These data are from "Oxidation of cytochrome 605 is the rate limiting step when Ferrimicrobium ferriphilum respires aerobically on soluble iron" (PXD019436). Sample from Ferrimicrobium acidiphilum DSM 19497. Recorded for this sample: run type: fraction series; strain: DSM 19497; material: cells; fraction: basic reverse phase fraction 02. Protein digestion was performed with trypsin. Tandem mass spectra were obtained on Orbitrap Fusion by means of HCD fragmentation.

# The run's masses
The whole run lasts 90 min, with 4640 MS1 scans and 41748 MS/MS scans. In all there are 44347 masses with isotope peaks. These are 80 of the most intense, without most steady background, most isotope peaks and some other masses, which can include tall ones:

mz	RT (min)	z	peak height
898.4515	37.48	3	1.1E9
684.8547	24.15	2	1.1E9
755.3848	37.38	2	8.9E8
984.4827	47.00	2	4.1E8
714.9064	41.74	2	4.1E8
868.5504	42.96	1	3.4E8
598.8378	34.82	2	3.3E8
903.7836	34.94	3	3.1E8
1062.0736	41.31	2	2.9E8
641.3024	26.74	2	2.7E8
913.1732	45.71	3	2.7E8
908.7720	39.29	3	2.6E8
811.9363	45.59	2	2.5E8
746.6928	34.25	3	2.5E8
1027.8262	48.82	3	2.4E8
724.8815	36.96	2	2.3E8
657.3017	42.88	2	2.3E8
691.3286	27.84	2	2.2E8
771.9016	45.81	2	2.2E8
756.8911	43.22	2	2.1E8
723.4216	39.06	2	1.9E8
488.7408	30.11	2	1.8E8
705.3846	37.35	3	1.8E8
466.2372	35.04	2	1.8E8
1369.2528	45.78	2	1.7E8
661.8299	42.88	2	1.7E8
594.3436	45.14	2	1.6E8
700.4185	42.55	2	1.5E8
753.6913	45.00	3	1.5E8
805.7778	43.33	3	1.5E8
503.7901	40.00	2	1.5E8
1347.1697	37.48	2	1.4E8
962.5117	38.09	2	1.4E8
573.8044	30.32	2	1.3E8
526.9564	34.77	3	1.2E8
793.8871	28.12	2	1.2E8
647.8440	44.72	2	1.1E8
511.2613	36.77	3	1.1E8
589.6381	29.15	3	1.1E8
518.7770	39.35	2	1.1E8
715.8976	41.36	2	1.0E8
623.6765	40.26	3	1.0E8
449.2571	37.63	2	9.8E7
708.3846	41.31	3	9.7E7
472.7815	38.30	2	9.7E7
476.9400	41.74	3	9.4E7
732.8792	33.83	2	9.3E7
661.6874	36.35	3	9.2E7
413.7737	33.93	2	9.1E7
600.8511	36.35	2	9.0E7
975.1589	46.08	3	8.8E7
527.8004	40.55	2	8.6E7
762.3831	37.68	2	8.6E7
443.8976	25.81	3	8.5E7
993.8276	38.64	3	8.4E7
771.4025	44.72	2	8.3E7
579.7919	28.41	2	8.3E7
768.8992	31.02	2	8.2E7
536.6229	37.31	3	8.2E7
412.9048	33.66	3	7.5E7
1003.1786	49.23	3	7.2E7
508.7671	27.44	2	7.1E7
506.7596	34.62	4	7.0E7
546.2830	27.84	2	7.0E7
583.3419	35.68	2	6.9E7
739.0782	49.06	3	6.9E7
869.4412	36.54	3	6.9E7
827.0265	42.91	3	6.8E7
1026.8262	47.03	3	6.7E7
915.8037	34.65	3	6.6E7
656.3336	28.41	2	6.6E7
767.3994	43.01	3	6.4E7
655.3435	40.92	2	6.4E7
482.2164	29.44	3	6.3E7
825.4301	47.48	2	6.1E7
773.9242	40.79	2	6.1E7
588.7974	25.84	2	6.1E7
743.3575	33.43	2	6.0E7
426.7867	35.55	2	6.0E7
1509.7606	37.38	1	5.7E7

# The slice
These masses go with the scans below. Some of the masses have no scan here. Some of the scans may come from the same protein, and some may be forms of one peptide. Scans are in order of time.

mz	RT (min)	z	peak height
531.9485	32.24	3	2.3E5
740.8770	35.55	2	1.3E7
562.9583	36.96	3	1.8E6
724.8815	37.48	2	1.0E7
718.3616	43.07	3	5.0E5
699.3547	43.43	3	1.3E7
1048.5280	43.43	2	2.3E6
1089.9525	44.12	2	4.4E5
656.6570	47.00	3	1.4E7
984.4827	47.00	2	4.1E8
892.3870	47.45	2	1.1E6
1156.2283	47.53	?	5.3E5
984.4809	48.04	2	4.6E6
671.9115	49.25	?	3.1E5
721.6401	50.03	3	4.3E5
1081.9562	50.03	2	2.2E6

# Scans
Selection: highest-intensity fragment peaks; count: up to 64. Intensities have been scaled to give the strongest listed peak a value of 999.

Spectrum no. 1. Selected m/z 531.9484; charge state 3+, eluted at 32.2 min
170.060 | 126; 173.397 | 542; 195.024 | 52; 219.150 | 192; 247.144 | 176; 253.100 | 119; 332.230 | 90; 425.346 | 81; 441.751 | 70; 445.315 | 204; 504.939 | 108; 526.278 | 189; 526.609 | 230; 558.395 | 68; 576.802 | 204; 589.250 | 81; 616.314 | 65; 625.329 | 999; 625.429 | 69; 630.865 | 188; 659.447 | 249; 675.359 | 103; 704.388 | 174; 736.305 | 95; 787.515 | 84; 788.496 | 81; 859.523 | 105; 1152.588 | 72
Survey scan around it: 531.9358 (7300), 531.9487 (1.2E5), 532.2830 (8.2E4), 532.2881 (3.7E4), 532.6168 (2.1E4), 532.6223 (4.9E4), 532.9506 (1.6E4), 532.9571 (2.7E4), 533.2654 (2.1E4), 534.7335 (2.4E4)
Peak assignments:
- y3, 332.23
- y4, 445.32
- y5, 558.40
- y6, 659.45
- y7, 788.50
- y8, 859.52
- y12++, 630.87
- y13++, 704.39
- b5-H2O, 589.25
- prec-NH3+++, 526.28
- prec-NH3+++ isotope, 526.61
Peptide call: WM(+15.99)SSVQAQ(+0.98)TILGKK - highly likely; alternatively WM(+15.99)SSVQ(+0.98)AQTILGKK - less likely
Same sequence; the site is what is uncertain.

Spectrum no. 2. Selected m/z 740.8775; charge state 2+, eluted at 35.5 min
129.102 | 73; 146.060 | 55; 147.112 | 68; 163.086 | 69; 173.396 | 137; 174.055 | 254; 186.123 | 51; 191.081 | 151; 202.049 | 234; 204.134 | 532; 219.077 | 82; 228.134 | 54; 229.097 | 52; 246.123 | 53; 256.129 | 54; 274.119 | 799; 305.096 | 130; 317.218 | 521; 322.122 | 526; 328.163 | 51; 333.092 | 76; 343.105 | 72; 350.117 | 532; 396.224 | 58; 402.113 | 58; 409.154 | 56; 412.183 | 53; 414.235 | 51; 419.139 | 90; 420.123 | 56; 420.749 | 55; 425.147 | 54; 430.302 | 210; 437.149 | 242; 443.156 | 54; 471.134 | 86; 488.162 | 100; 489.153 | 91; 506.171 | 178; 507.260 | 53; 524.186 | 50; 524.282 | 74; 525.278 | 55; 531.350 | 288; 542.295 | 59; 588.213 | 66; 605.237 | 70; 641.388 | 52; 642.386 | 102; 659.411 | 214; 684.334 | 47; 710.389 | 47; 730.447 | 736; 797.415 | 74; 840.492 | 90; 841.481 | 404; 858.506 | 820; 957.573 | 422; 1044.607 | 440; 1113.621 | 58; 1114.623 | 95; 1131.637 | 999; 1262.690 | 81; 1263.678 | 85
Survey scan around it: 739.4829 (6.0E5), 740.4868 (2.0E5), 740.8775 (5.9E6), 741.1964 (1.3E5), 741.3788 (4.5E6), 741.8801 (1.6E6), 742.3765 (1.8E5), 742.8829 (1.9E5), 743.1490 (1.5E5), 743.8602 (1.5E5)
Peak assignments:
- y1, 147.11
- y2, 204.13
- y3, 317.22
- y4, 430.30
- y5, 531.35
- y6, 659.41
- y7, 730.45
- y8, 858.51
- y9, 957.57
- y10, 1044.61
- y11, 1131.64
- y12, 1262.69
- b2, 350.12
- b3, 437.15
- b4, 524.19
- y1-H2O, 129.10
- y2-H2O, 186.12
- y6-NH3, 642.39
- y8-H2O, 840.49
- y8-NH3, 841.48
- y8-H2O++, 420.75
- y11-H2O, 1113.62
- b3-H2O, 419.14
- b4-H2O, 506.17
- b5-H2O, 605.24
- a1, 191.08
- a2, 322.12
- a3, 409.15
- internal-VQ, 228.13
- internal-QAQ, 328.16
- internal-AQTI, 414.24
Peptide call: W(+31.99)MSSVQAQTILGK - highly likely

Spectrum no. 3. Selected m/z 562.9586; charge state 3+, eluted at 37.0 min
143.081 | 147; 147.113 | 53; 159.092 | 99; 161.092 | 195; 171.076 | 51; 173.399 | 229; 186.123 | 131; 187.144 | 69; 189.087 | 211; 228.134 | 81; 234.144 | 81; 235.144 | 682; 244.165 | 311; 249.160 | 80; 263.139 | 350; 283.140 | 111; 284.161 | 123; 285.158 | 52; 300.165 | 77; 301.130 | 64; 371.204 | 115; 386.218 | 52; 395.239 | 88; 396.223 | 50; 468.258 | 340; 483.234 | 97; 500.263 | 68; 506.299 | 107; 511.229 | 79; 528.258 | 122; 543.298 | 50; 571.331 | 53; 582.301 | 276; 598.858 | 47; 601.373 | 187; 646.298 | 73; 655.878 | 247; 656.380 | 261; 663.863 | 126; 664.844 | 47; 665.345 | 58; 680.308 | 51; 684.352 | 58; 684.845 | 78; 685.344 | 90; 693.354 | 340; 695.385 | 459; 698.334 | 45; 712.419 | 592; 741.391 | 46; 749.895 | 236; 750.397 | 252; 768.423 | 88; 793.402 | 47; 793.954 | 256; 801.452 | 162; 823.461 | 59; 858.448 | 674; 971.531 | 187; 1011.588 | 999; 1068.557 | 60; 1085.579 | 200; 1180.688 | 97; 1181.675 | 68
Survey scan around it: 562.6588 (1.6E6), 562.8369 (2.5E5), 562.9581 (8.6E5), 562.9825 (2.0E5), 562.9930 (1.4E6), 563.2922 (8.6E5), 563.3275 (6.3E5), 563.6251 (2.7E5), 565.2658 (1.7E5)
Peak assignments:
- y1, 147.11
- y2, 234.14
- y3, 371.20
- y4, 468.26
- y5, 582.30
- y6, 695.39
- y7, 858.45
- y8, 971.53
- y9, 1085.58
- y9++, 543.30
- y11++, 664.84
- y12++, 693.35
- y13++, 749.90
- y13+++, 500.26
- b2, 189.09
- y5-NH3++, 283.14
- y9-NH3, 1068.56
- y12-H2O++, 684.35
- y12-NH3++, 684.85
- y13-NH3++, 741.39
- b2-H2O, 171.08
- b3-H2O, 284.16
- b7-H2O, 698.33
- a2, 161.09
- internal-IGG, 228.13
- internal-GGW, 301.13
- imm(W), 159.09
- y11++ isotope, 665.35
- y12-NH3++ isotope, 685.34
- y13++ isotope, 750.40
Peptide call: STIGGWNLYINPHSK - almost certain

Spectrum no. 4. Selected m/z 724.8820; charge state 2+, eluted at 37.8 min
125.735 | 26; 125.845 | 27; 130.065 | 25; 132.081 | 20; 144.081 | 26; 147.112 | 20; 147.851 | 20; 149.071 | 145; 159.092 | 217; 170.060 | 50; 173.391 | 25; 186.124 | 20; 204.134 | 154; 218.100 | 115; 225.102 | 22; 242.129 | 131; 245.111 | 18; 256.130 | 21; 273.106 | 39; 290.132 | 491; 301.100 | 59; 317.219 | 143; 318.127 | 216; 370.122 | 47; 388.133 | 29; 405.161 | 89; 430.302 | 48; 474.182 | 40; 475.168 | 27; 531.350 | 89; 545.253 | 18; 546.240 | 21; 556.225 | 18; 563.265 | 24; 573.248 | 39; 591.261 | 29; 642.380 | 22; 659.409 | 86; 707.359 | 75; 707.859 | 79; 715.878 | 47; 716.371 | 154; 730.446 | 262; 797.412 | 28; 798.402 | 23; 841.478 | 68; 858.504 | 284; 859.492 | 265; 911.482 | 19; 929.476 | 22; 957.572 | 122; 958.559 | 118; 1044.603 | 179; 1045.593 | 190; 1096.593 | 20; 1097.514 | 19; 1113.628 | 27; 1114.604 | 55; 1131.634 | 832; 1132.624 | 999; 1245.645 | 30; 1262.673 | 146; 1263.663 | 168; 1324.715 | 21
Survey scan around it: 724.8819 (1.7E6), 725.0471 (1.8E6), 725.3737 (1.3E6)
Relative to scan 2, this peptide measures about 31.99 Da lighter. Shared peaks include scan 2's y5, y6, y7, y8, y9, y10, y11 and y12. Shifted by that mass: that scan's b2 to 318.13, b3 to 405.16.
Peak assignments:
- y1, 147.11
- y2, 204.13
- y3, 317.22
- y4, 430.30
- y5, 531.35
- y6, 659.41
- y7, 730.45
- y8, 858.50
- y9, 957.57
- y10, 1044.60
- y11, 1131.63
- y12, 1262.67
- b2, 318.13
- b3, 405.16
- b5, 591.26
- y2-H2O, 186.12
- y6-NH3, 642.38
- y8-NH3, 841.48
- y11-H2O, 1113.63
- y11-NH3, 1114.60
- b4-H2O, 474.18
- b5-H2O, 573.25
- a2, 290.13
- a5, 563.27
- prec-H2O++, 715.88
- prec-NH3++, 716.37
- imm(W), 159.09
Peptide call: WMSSVQAQTILGK - almost certain

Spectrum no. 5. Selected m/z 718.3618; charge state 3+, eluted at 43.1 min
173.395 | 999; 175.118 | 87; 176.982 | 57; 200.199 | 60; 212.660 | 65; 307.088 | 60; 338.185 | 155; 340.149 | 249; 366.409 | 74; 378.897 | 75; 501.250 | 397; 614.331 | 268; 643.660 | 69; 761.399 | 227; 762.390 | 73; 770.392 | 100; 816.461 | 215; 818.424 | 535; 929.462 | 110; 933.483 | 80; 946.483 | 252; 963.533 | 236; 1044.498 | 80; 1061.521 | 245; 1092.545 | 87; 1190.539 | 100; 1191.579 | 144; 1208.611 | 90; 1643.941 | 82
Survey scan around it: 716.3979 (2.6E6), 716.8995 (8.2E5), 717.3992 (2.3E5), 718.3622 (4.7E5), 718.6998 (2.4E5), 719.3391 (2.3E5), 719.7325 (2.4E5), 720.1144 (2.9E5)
Peak assignments:
- y1, 175.12
- y2, 338.19
- y3, 501.25
- y4, 614.33
- y5, 761.40
- y6, 818.42
- y7, 946.48
- y8, 1061.52
- y9, 1190.54
- b8, 816.46
- b9, 963.53
- b14++, 770.39
- y7-NH3, 929.46
- y8-NH3, 1044.50
Peptide call: GKIYGSPLFEDQGFLYYR - almost certain

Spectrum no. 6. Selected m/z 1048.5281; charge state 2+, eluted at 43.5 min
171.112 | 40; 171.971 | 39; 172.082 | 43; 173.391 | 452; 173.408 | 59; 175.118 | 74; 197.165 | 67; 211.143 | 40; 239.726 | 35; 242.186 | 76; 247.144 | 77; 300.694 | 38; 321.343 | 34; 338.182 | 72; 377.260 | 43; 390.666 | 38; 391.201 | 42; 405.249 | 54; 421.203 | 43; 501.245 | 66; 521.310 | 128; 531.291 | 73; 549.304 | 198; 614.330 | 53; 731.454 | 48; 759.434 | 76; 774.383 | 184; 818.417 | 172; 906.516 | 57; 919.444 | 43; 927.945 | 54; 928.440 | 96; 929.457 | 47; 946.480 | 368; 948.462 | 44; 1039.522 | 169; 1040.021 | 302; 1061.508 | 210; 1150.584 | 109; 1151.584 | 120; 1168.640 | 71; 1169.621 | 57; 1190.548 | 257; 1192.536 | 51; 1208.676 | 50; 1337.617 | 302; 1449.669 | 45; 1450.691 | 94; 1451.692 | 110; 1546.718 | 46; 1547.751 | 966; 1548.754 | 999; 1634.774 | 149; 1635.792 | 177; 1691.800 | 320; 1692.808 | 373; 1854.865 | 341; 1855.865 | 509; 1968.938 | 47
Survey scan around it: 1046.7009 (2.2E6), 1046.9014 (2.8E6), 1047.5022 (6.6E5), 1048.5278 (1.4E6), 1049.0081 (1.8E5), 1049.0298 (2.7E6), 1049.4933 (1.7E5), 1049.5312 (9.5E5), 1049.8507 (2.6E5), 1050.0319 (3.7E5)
Against scan 5, the neutral mass is about 57.02 Da lighter. The peaks in common include scan 5's y1, y2, y3, y4, y6, y7, y8 and y9. Moved by the same mass: that scan's b8 to 759.43 (b7 here), b9 to 906.52 (b8 here).
Peak assignments:
- y1, 175.12
- y2, 338.18
- y3, 501.25
- y4, 614.33
- y6, 818.42
- y7, 946.48
- y8, 1061.51
- y9, 1190.55
- y10, 1337.62
- y11, 1450.69
- y12, 1547.75
- y12++, 774.38
- y13, 1634.77
- y14, 1691.80
- y15, 1854.87
- y15++, 927.95
- b2, 242.19
- b3, 405.25
- b5, 549.30
- b7, 759.43
- b8, 906.52
- b10, 1150.58
- y7-NH3, 929.46
- b5-H2O, 531.29
- a3, 377.26
- a5, 521.31
- prec-H2O++, 1039.52
- prec-NH3++, 1040.02
- internal-PL, 211.14
- y15++ isotope, 928.44
- b10 isotope, 1151.58
- y11 isotope, 1451.69
- y12 isotope, 1548.75
- y14 isotope, 1692.81
- y15 isotope, 1855.87
Peptide call: KIYGSPLFEDQGFLYYR - almost certain

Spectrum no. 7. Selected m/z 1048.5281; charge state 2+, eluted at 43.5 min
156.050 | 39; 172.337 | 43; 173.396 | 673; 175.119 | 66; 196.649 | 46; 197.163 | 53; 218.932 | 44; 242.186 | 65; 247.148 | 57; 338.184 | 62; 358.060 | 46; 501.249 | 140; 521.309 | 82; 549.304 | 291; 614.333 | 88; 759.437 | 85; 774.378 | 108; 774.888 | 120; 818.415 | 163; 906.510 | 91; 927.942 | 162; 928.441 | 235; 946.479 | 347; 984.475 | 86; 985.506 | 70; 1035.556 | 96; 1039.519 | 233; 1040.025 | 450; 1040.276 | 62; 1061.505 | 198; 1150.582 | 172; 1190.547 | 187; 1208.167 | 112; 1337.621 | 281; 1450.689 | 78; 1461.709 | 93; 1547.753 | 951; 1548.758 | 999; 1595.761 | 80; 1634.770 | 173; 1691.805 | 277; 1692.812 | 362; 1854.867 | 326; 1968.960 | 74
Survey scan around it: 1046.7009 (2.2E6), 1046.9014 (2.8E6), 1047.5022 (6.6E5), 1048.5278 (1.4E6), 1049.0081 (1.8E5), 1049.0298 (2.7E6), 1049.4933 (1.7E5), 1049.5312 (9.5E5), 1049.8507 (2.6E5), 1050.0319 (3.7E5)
The same precursor as scan 6 and at about the same time. Recurring here: scan 6's y10, y11, y12, y12++, y13, y14, y15 and y15++.
Peak assignments:
- y1, 175.12
- y2, 338.18
- y3, 501.25
- y4, 614.33
- y6, 818.42
- y7, 946.48
- y8, 1061.51
- y9, 1190.55
- y10, 1337.62
- y11, 1450.69
- y12, 1547.75
- y12++, 774.38
- y13, 1634.77
- y14, 1691.81
- y15, 1854.87
- y15++, 927.94
- y16++, 984.48
- b2, 242.19
- b5, 549.30
- b7, 759.44
- b8, 906.51
- b9, 1035.56
- b10, 1150.58
- a5, 521.31
- prec-H2O++, 1039.52
- prec-NH3++, 1040.03
- y15++ isotope, 928.44
- y12 isotope, 1548.76
- y14 isotope, 1692.81
Peptide call: KIYGSPLFEDQGFLYYR - almost certain

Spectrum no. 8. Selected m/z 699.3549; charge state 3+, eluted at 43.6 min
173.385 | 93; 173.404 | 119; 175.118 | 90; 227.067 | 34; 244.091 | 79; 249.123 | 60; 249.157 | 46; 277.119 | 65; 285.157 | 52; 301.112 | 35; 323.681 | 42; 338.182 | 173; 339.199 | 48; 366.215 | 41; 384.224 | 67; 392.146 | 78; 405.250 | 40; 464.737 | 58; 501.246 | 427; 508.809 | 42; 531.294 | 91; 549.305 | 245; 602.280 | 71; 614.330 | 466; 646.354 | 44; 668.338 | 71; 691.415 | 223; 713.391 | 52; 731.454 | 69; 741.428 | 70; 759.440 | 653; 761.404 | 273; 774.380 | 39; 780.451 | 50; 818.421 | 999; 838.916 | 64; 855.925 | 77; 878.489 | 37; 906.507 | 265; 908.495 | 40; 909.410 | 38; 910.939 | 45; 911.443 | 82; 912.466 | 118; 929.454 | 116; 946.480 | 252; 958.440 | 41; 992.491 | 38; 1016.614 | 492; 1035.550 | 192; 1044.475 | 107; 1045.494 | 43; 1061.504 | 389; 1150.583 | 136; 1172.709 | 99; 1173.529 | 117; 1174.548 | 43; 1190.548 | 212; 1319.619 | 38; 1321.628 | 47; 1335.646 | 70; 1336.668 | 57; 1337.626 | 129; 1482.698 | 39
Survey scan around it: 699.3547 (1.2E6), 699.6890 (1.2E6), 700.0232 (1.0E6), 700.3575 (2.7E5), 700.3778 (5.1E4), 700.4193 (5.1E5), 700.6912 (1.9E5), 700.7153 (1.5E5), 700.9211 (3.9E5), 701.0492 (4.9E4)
Same neutral mass as scan 6, at another charge and at about the same time. The peaks in common include that scan's y3, y4, y6, y7, y8, y9, y10 and y12++.
Peak assignments:
- y1, 175.12
- y2, 338.18
- y3, 501.25
- y4, 614.33
- y5, 761.40
- y6, 818.42
- y7, 946.48
- y8, 1061.50
- y9, 1190.55
- y10, 1337.63
- y12++, 774.38
- b3, 405.25
- b5, 549.31
- b6, 646.35
- b6++, 323.68
- b7, 759.44
- b8, 906.51
- b9, 1035.55
- b10, 1150.58
- b12, 1335.65
- b12++, 668.34
- y7-NH3, 929.45
- y8-NH3, 1044.48
- y9-NH3, 1173.53
- y10-H2O, 1319.62
- b5-H2O, 531.29
- b7-H2O, 741.43
- internal-DQ, 244.09
- internal-FE-CO, 249.12
- internal-FE, 277.12
- internal-DQG, 301.11
- internal-FED, 392.15
- internal-PLFED, 602.28
Peptide call: KIYGSPLFEDQGFLYYR - almost certain

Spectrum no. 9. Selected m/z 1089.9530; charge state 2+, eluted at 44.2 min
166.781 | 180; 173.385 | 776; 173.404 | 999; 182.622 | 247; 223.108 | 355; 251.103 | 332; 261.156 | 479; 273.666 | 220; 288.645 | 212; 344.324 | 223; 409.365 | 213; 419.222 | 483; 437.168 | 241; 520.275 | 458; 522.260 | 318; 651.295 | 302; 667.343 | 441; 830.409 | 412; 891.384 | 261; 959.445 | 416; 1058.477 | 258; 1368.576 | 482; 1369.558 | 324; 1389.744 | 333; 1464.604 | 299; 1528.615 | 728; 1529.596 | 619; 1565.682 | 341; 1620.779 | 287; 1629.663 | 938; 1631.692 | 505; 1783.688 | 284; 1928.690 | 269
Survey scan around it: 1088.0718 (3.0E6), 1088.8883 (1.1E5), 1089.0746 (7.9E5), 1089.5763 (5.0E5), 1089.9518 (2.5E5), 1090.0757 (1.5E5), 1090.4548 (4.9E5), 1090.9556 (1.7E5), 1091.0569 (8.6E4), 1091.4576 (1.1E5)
Peak assignments:
- y3, 261.16
- y5, 419.22
- y6, 520.28
- y7, 667.34
- y8, 830.41
- y9, 959.45
- y12, 1368.58
- y13, 1528.62
- y14, 1629.66
- b2, 251.10
- b4, 437.17
- b6, 651.30
- y13-CH4SO, 1464.60
- y16-H2O++, 891.38
- a2, 223.11
Peptide call: SYEGLTC(+57.02)DFM(+15.99)EYFTSAGGK - almost certain

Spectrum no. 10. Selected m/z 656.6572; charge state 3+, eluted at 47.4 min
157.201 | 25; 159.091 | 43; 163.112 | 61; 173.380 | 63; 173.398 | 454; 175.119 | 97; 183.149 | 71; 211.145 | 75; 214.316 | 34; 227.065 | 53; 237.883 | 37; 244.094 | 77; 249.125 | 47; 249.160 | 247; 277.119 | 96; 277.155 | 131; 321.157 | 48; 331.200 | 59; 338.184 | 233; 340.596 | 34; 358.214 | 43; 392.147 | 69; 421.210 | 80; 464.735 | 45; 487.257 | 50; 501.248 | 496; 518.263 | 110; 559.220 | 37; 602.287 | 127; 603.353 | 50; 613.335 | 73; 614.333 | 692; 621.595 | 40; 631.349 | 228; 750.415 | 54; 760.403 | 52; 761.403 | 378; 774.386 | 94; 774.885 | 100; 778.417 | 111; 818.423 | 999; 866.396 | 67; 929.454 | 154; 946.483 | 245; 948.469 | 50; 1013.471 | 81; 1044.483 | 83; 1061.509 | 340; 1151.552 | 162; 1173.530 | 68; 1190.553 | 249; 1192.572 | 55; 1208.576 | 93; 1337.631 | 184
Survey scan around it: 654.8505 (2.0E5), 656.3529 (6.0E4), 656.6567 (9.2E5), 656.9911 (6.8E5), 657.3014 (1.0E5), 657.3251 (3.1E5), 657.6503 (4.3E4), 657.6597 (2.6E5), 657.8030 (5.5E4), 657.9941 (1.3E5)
Relative to scan 6, the neutral mass is about 128.09 Da lighter. Shared peaks include that scan's y3, y4, y6, y7, y8, y9, y10 and y12++. Shifted by that mass: scan 6's b3 to 277.16 (b2 here), b5 to 421.21 (b4 here), b7 to 631.35 (b6 here), b8 to 778.42 (b7 here).
Peak assignments:
- y1, 175.12
- y2, 338.18
- y3, 501.25
- y4, 614.33
- y5, 761.40
- y6, 818.42
- y7, 946.48
- y8, 1061.51
- y9, 1190.55
- y10, 1337.63
- y12++, 774.39
- b2, 277.16
- b4, 421.21
- b5, 518.26
- b6, 631.35
- b7, 778.42
- y2-NH3, 321.16
- y7-NH3, 929.45
- y8-NH3, 1044.48
- y9-NH3, 1173.53
- b6-H2O, 613.34
- b7-H2O, 760.40
- a2, 249.16
- a6, 603.35
- internal-PL-CO, 183.15
- internal-PL, 211.15
- internal-DQ, 244.09
- internal-FE-CO, 249.13
- internal-FE, 277.12
- internal-PLF, 358.21
- internal-FED, 392.15
- internal-PLFE, 487.26
- internal-PLFED, 602.29
- y12++ isotope, 774.89
Peptide call: IYGSPLFEDQGFLYYR - almost certain

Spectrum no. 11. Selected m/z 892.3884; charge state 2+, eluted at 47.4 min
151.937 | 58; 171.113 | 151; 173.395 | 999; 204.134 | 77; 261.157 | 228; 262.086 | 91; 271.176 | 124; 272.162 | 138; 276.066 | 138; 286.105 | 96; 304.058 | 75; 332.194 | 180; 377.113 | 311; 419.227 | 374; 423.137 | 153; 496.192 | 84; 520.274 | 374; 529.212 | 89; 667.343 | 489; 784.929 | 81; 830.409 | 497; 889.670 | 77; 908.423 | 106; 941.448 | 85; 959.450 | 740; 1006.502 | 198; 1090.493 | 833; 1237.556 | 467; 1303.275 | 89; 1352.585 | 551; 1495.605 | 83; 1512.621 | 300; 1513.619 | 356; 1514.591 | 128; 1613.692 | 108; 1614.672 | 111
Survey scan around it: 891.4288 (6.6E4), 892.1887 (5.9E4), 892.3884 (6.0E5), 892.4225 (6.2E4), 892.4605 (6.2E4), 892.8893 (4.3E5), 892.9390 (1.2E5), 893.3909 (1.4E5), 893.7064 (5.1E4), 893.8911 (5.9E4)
Compared with scan 9, this peptide measures about 395.13 Da lighter. The peaks in common include that scan's y3, y5, y6, y7, y8 and y9.
Peak assignments:
- y2, 204.13
- y3, 261.16
- y4, 332.19
- y5, 419.23
- y6, 520.27
- y7, 667.34
- y8, 830.41
- y9, 959.45
- y10, 1090.49
- y11, 1237.56
- y12, 1352.59
- y13, 1512.62
- b2, 171.11
- b3, 272.16
- y9-H2O, 941.45
- y13-NH3, 1495.61
- b5-H2O, 529.21
- internal-TC(+57.02), 262.09
- internal-C(+57.02)D, 276.07
- internal-TC(+57.02)D, 377.11
- internal-C(+57.02)DF, 423.14
- y13 isotope, 1513.62
Peptide call: GLTC(+57.02)DFMEYFTSAGGK - almost certain

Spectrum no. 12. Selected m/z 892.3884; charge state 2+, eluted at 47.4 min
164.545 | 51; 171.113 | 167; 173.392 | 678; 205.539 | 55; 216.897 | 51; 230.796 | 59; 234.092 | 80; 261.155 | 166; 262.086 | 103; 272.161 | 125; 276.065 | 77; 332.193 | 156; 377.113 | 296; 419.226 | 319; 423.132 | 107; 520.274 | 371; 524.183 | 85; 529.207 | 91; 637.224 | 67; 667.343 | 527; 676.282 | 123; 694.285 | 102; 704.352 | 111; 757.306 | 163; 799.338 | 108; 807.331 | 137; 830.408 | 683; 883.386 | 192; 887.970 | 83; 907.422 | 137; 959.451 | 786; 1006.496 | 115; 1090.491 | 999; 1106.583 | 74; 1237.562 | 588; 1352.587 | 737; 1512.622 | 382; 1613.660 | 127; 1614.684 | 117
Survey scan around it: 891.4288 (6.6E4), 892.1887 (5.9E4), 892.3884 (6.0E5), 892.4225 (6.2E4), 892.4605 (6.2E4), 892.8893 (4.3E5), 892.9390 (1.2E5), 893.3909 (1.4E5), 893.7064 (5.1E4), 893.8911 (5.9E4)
The same precursor as scan 11 and at about the same time. The peaks in common include that scan's y6, y7, y8, y9, y10, y11, y12 and y13.
Peak assignments:
- y3, 261.16
- y4, 332.19
- y5, 419.23
- y6, 520.27
- y7, 667.34
- y8, 830.41
- y9, 959.45
- y10, 1090.49
- y11, 1237.56
- y12, 1352.59
- y13, 1512.62
- y14, 1613.66
- y14++, 807.33
- b2, 171.11
- b3, 272.16
- b6, 694.29
- b5-H2O, 529.21
- b6-H2O, 676.28
- prec-H2O++, 883.39
- internal-TC(+57.02)-CO, 234.09
- internal-TC(+57.02), 262.09
- internal-C(+57.02)D, 276.07
- internal-TC(+57.02)D, 377.11
- internal-C(+57.02)DF, 423.13
- internal-TC(+57.02)DF, 524.18
Peptide call: GLTC(+57.02)DFMEYFTSAGGK - almost certain

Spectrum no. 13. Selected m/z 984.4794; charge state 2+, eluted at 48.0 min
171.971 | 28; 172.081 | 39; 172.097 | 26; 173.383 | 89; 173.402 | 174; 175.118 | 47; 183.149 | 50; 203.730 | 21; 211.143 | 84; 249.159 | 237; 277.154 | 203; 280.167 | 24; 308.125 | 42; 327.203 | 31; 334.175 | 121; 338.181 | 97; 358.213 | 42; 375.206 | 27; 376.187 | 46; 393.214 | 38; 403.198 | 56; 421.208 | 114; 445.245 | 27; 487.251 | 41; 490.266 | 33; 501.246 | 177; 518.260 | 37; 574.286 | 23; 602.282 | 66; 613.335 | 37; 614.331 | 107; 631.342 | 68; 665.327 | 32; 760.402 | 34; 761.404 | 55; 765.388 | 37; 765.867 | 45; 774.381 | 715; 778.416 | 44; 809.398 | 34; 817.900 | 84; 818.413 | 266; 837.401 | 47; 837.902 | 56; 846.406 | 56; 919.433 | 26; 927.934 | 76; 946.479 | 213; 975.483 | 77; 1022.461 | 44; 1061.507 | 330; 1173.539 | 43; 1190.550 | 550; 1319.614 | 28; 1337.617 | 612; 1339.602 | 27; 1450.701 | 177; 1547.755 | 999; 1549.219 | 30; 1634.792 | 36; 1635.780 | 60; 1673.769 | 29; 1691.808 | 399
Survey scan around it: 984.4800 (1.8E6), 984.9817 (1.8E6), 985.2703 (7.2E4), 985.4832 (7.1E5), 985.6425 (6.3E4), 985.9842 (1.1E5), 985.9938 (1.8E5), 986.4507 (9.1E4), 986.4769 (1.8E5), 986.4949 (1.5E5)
The same neutral mass as scan 10, at another charge. The peaks in common include scan 10's y4, y5, y6, y7, y8, y9, y10 and y12++.
Peak assignments:
- y1, 175.12
- y2, 338.18
- y3, 501.25
- y4, 614.33
- y5, 761.40
- y6, 818.41
- y7, 946.48
- y8, 1061.51
- y9, 1190.55
- y10, 1337.62
- y11, 1450.70
- y12, 1547.76
- y12++, 774.38
- y13, 1634.79
- y13++, 817.90
- y14, 1691.81
- y14++, 846.41
- y15++, 927.93
- b2, 277.15
- b3, 334.18
- b4, 421.21
- b5, 518.26
- b6, 631.34
- b7, 778.42
- y9-NH3, 1173.54
- y10-H2O, 1319.61
- y12-NH3++, 765.87
- y14-H2O++, 837.40
- y14-NH3++, 837.90
- y15-NH3++, 919.43
- b4-H2O, 403.20
- b6-H2O, 613.34
- b7-H2O, 760.40
- a2, 249.16
- a4, 393.21
- a5, 490.27
- prec-H2O++, 975.48
- internal-PL-CO, 183.15
- internal-PL, 211.14
- internal-YGS, 308.13
- internal-PLF, 358.21
- internal-SPLF, 445.25
- internal-PLFED, 602.28
Peptide call: IYGSPLFEDQGFLYYR - almost certain

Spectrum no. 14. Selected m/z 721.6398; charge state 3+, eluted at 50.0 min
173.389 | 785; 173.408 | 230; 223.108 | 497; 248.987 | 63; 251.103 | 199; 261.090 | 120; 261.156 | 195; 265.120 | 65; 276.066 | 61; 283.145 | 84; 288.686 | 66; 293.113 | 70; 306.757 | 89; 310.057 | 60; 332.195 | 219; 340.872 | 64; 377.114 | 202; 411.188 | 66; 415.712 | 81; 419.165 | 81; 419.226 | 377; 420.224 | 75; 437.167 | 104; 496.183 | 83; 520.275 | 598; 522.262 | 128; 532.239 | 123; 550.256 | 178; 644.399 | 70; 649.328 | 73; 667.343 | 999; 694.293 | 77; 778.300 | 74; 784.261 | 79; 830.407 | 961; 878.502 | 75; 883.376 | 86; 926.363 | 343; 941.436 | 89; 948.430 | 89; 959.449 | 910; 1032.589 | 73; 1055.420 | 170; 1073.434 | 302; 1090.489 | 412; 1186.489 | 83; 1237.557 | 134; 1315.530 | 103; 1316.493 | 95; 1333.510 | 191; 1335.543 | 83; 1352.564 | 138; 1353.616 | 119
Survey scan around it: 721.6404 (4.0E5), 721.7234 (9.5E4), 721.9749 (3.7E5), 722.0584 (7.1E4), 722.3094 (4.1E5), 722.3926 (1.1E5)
Against scan 9, this peptide measures about 15.99 Da lighter. Recurring here: that scan's b2, b4, y3, y5, y6, y7, y8 and y9.
Peak assignments:
- y3, 261.16
- y4, 332.20
- y5, 419.23
- y6, 520.28
- y7, 667.34
- y8, 830.41
- y9, 959.45
- y10, 1090.49
- y11, 1237.56
- b2, 251.10
- b4, 437.17
- b5, 550.26
- b8, 926.36
- b9, 1073.43
- b11, 1333.51
- y7-H2O, 649.33
- y9-H2O, 941.44
- y16-H2O++, 883.38
- b5-H2O, 532.24
- b9-H2O, 1055.42
- a2, 223.11
- internal-ME, 261.09
- internal-YE-CO, 265.12
- internal-C(+57.02)D, 276.07
- internal-YE, 293.11
- internal-TC(+57.02)D, 377.11
Peptide call: SYEGLTC(+57.02)DFMEYFTSAGGK - almost certain

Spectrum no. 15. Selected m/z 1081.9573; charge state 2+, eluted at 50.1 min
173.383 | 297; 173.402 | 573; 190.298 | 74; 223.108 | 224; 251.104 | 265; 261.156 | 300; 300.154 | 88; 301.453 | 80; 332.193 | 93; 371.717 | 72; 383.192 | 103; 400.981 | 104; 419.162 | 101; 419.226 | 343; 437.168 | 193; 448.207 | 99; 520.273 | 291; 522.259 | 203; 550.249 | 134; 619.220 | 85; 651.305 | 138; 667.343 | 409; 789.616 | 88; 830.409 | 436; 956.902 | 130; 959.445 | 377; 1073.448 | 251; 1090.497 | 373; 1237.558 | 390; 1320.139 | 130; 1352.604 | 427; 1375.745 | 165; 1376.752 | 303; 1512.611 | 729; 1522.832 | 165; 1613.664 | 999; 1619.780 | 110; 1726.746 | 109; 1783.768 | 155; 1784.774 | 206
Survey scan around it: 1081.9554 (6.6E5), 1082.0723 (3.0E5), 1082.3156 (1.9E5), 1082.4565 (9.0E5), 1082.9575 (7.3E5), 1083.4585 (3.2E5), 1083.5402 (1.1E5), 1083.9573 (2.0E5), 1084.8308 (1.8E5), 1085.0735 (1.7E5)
Same neutral mass as scan 14, at another charge and at about the same time. Shared peaks include scan 14's y4, y5, y6, y7, y8, y9, y10 and y11.
Peak assignments:
- y3, 261.16
- y4, 332.19
- y5, 419.23
- y6, 520.27
- y7, 667.34
- y8, 830.41
- y9, 959.45
- y10, 1090.50
- y11, 1237.56
- y13, 1512.61
- y14, 1613.66
- y15, 1726.75
- y16, 1783.77
- y17++, 956.90
- b2, 251.10
- b4, 437.17
- b5, 550.25
- b6, 651.31
- b4-H2O, 419.16
- a2, 223.11
- a5, 522.26
- prec-NH3++, 1073.45
- internal-EGL, 300.15
- y16 isotope, 1784.77
Peptide call: SYEGLTC(+57.02)DFMEYFTSAGGK - almost certain

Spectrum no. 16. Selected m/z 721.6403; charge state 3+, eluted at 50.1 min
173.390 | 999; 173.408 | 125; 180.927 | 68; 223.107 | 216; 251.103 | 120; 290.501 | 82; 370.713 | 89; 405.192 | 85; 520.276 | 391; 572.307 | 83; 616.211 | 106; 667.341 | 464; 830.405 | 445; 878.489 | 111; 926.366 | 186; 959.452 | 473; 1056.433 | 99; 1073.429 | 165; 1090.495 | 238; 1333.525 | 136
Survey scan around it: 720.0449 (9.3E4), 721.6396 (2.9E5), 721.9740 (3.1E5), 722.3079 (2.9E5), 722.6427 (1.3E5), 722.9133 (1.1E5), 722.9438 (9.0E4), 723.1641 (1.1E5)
The same neutral mass as scan 15, at another charge and at about the same time. The peaks in common include that scan's b2, y6, y7, y8, y9 and y10.
Peak assignments:
- y6, 520.28
- y7, 667.34
- y8, 830.41
- y9, 959.45
- y10, 1090.50
- b2, 251.10
- b8, 926.37
- b9, 1073.43
- b11, 1333.53
- a2, 223.11
Peptide call: SYEGLTC(+57.02)DFMEYFTSAGGK - highly likely

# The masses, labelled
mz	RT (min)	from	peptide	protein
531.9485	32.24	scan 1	WM(+15.99)SSVQAQ(+0.98)TILGKK (site uncertain)	Putative ABC transporter-binding protein (A0A0D8FQH5)
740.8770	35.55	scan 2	W(+31.99)MSSVQAQTILGK	Putative ABC transporter-binding protein (A0A0D8FQH5)
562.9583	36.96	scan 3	STIGGWNLYINPHSK	Putative ABC transporter-binding protein (A0A0D8FQH5)
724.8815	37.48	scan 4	WMSSVQAQTILGK	Putative ABC transporter-binding protein (A0A0D8FQH5)
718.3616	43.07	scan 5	GKIYGSPLFEDQGFLYYR	Putative ABC transporter-binding protein (A0A0D8FQH5)
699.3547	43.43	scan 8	KIYGSPLFEDQGFLYYR	Putative ABC transporter-binding protein (A0A0D8FQH5)
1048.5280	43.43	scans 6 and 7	KIYGSPLFEDQGFLYYR	Putative ABC transporter-binding protein (A0A0D8FQH5)
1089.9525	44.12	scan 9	SYEGLTC(+57.02)DFM(+15.99)EYFTSAGGK	Putative ABC transporter-binding protein (A0A0D8FQH5)
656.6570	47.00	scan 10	IYGSPLFEDQGFLYYR	Putative ABC transporter-binding protein (A0A0D8FQH5)
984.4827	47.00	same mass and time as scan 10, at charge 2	IYGSPLFEDQGFLYYR	Putative ABC transporter-binding protein (A0A0D8FQH5)
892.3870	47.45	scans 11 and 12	GLTC(+57.02)DFMEYFTSAGGK	Putative ABC transporter-binding protein (A0A0D8FQH5)
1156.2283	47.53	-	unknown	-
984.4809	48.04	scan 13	IYGSPLFEDQGFLYYR	Putative ABC transporter-binding protein (A0A0D8FQH5)
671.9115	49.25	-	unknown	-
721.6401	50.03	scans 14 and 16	SYEGLTC(+57.02)DFMEYFTSAGGK	Putative ABC transporter-binding protein (A0A0D8FQH5)
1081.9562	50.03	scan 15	SYEGLTC(+57.02)DFMEYFTSAGGK	Putative ABC transporter-binding protein (A0A0D8FQH5)

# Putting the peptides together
- Scans 1, 2, 3, 4, 5, 6, 7, 8, 9, 10, 11, 12, 13, 14, 15 and 16: 8 peptides of Putative ABC transporter-binding protein (FEAC_27220, A0A0D8FQH5). These scans cover residues 154-171, 212-230, 325-339 and 350-363 of its 445 residues.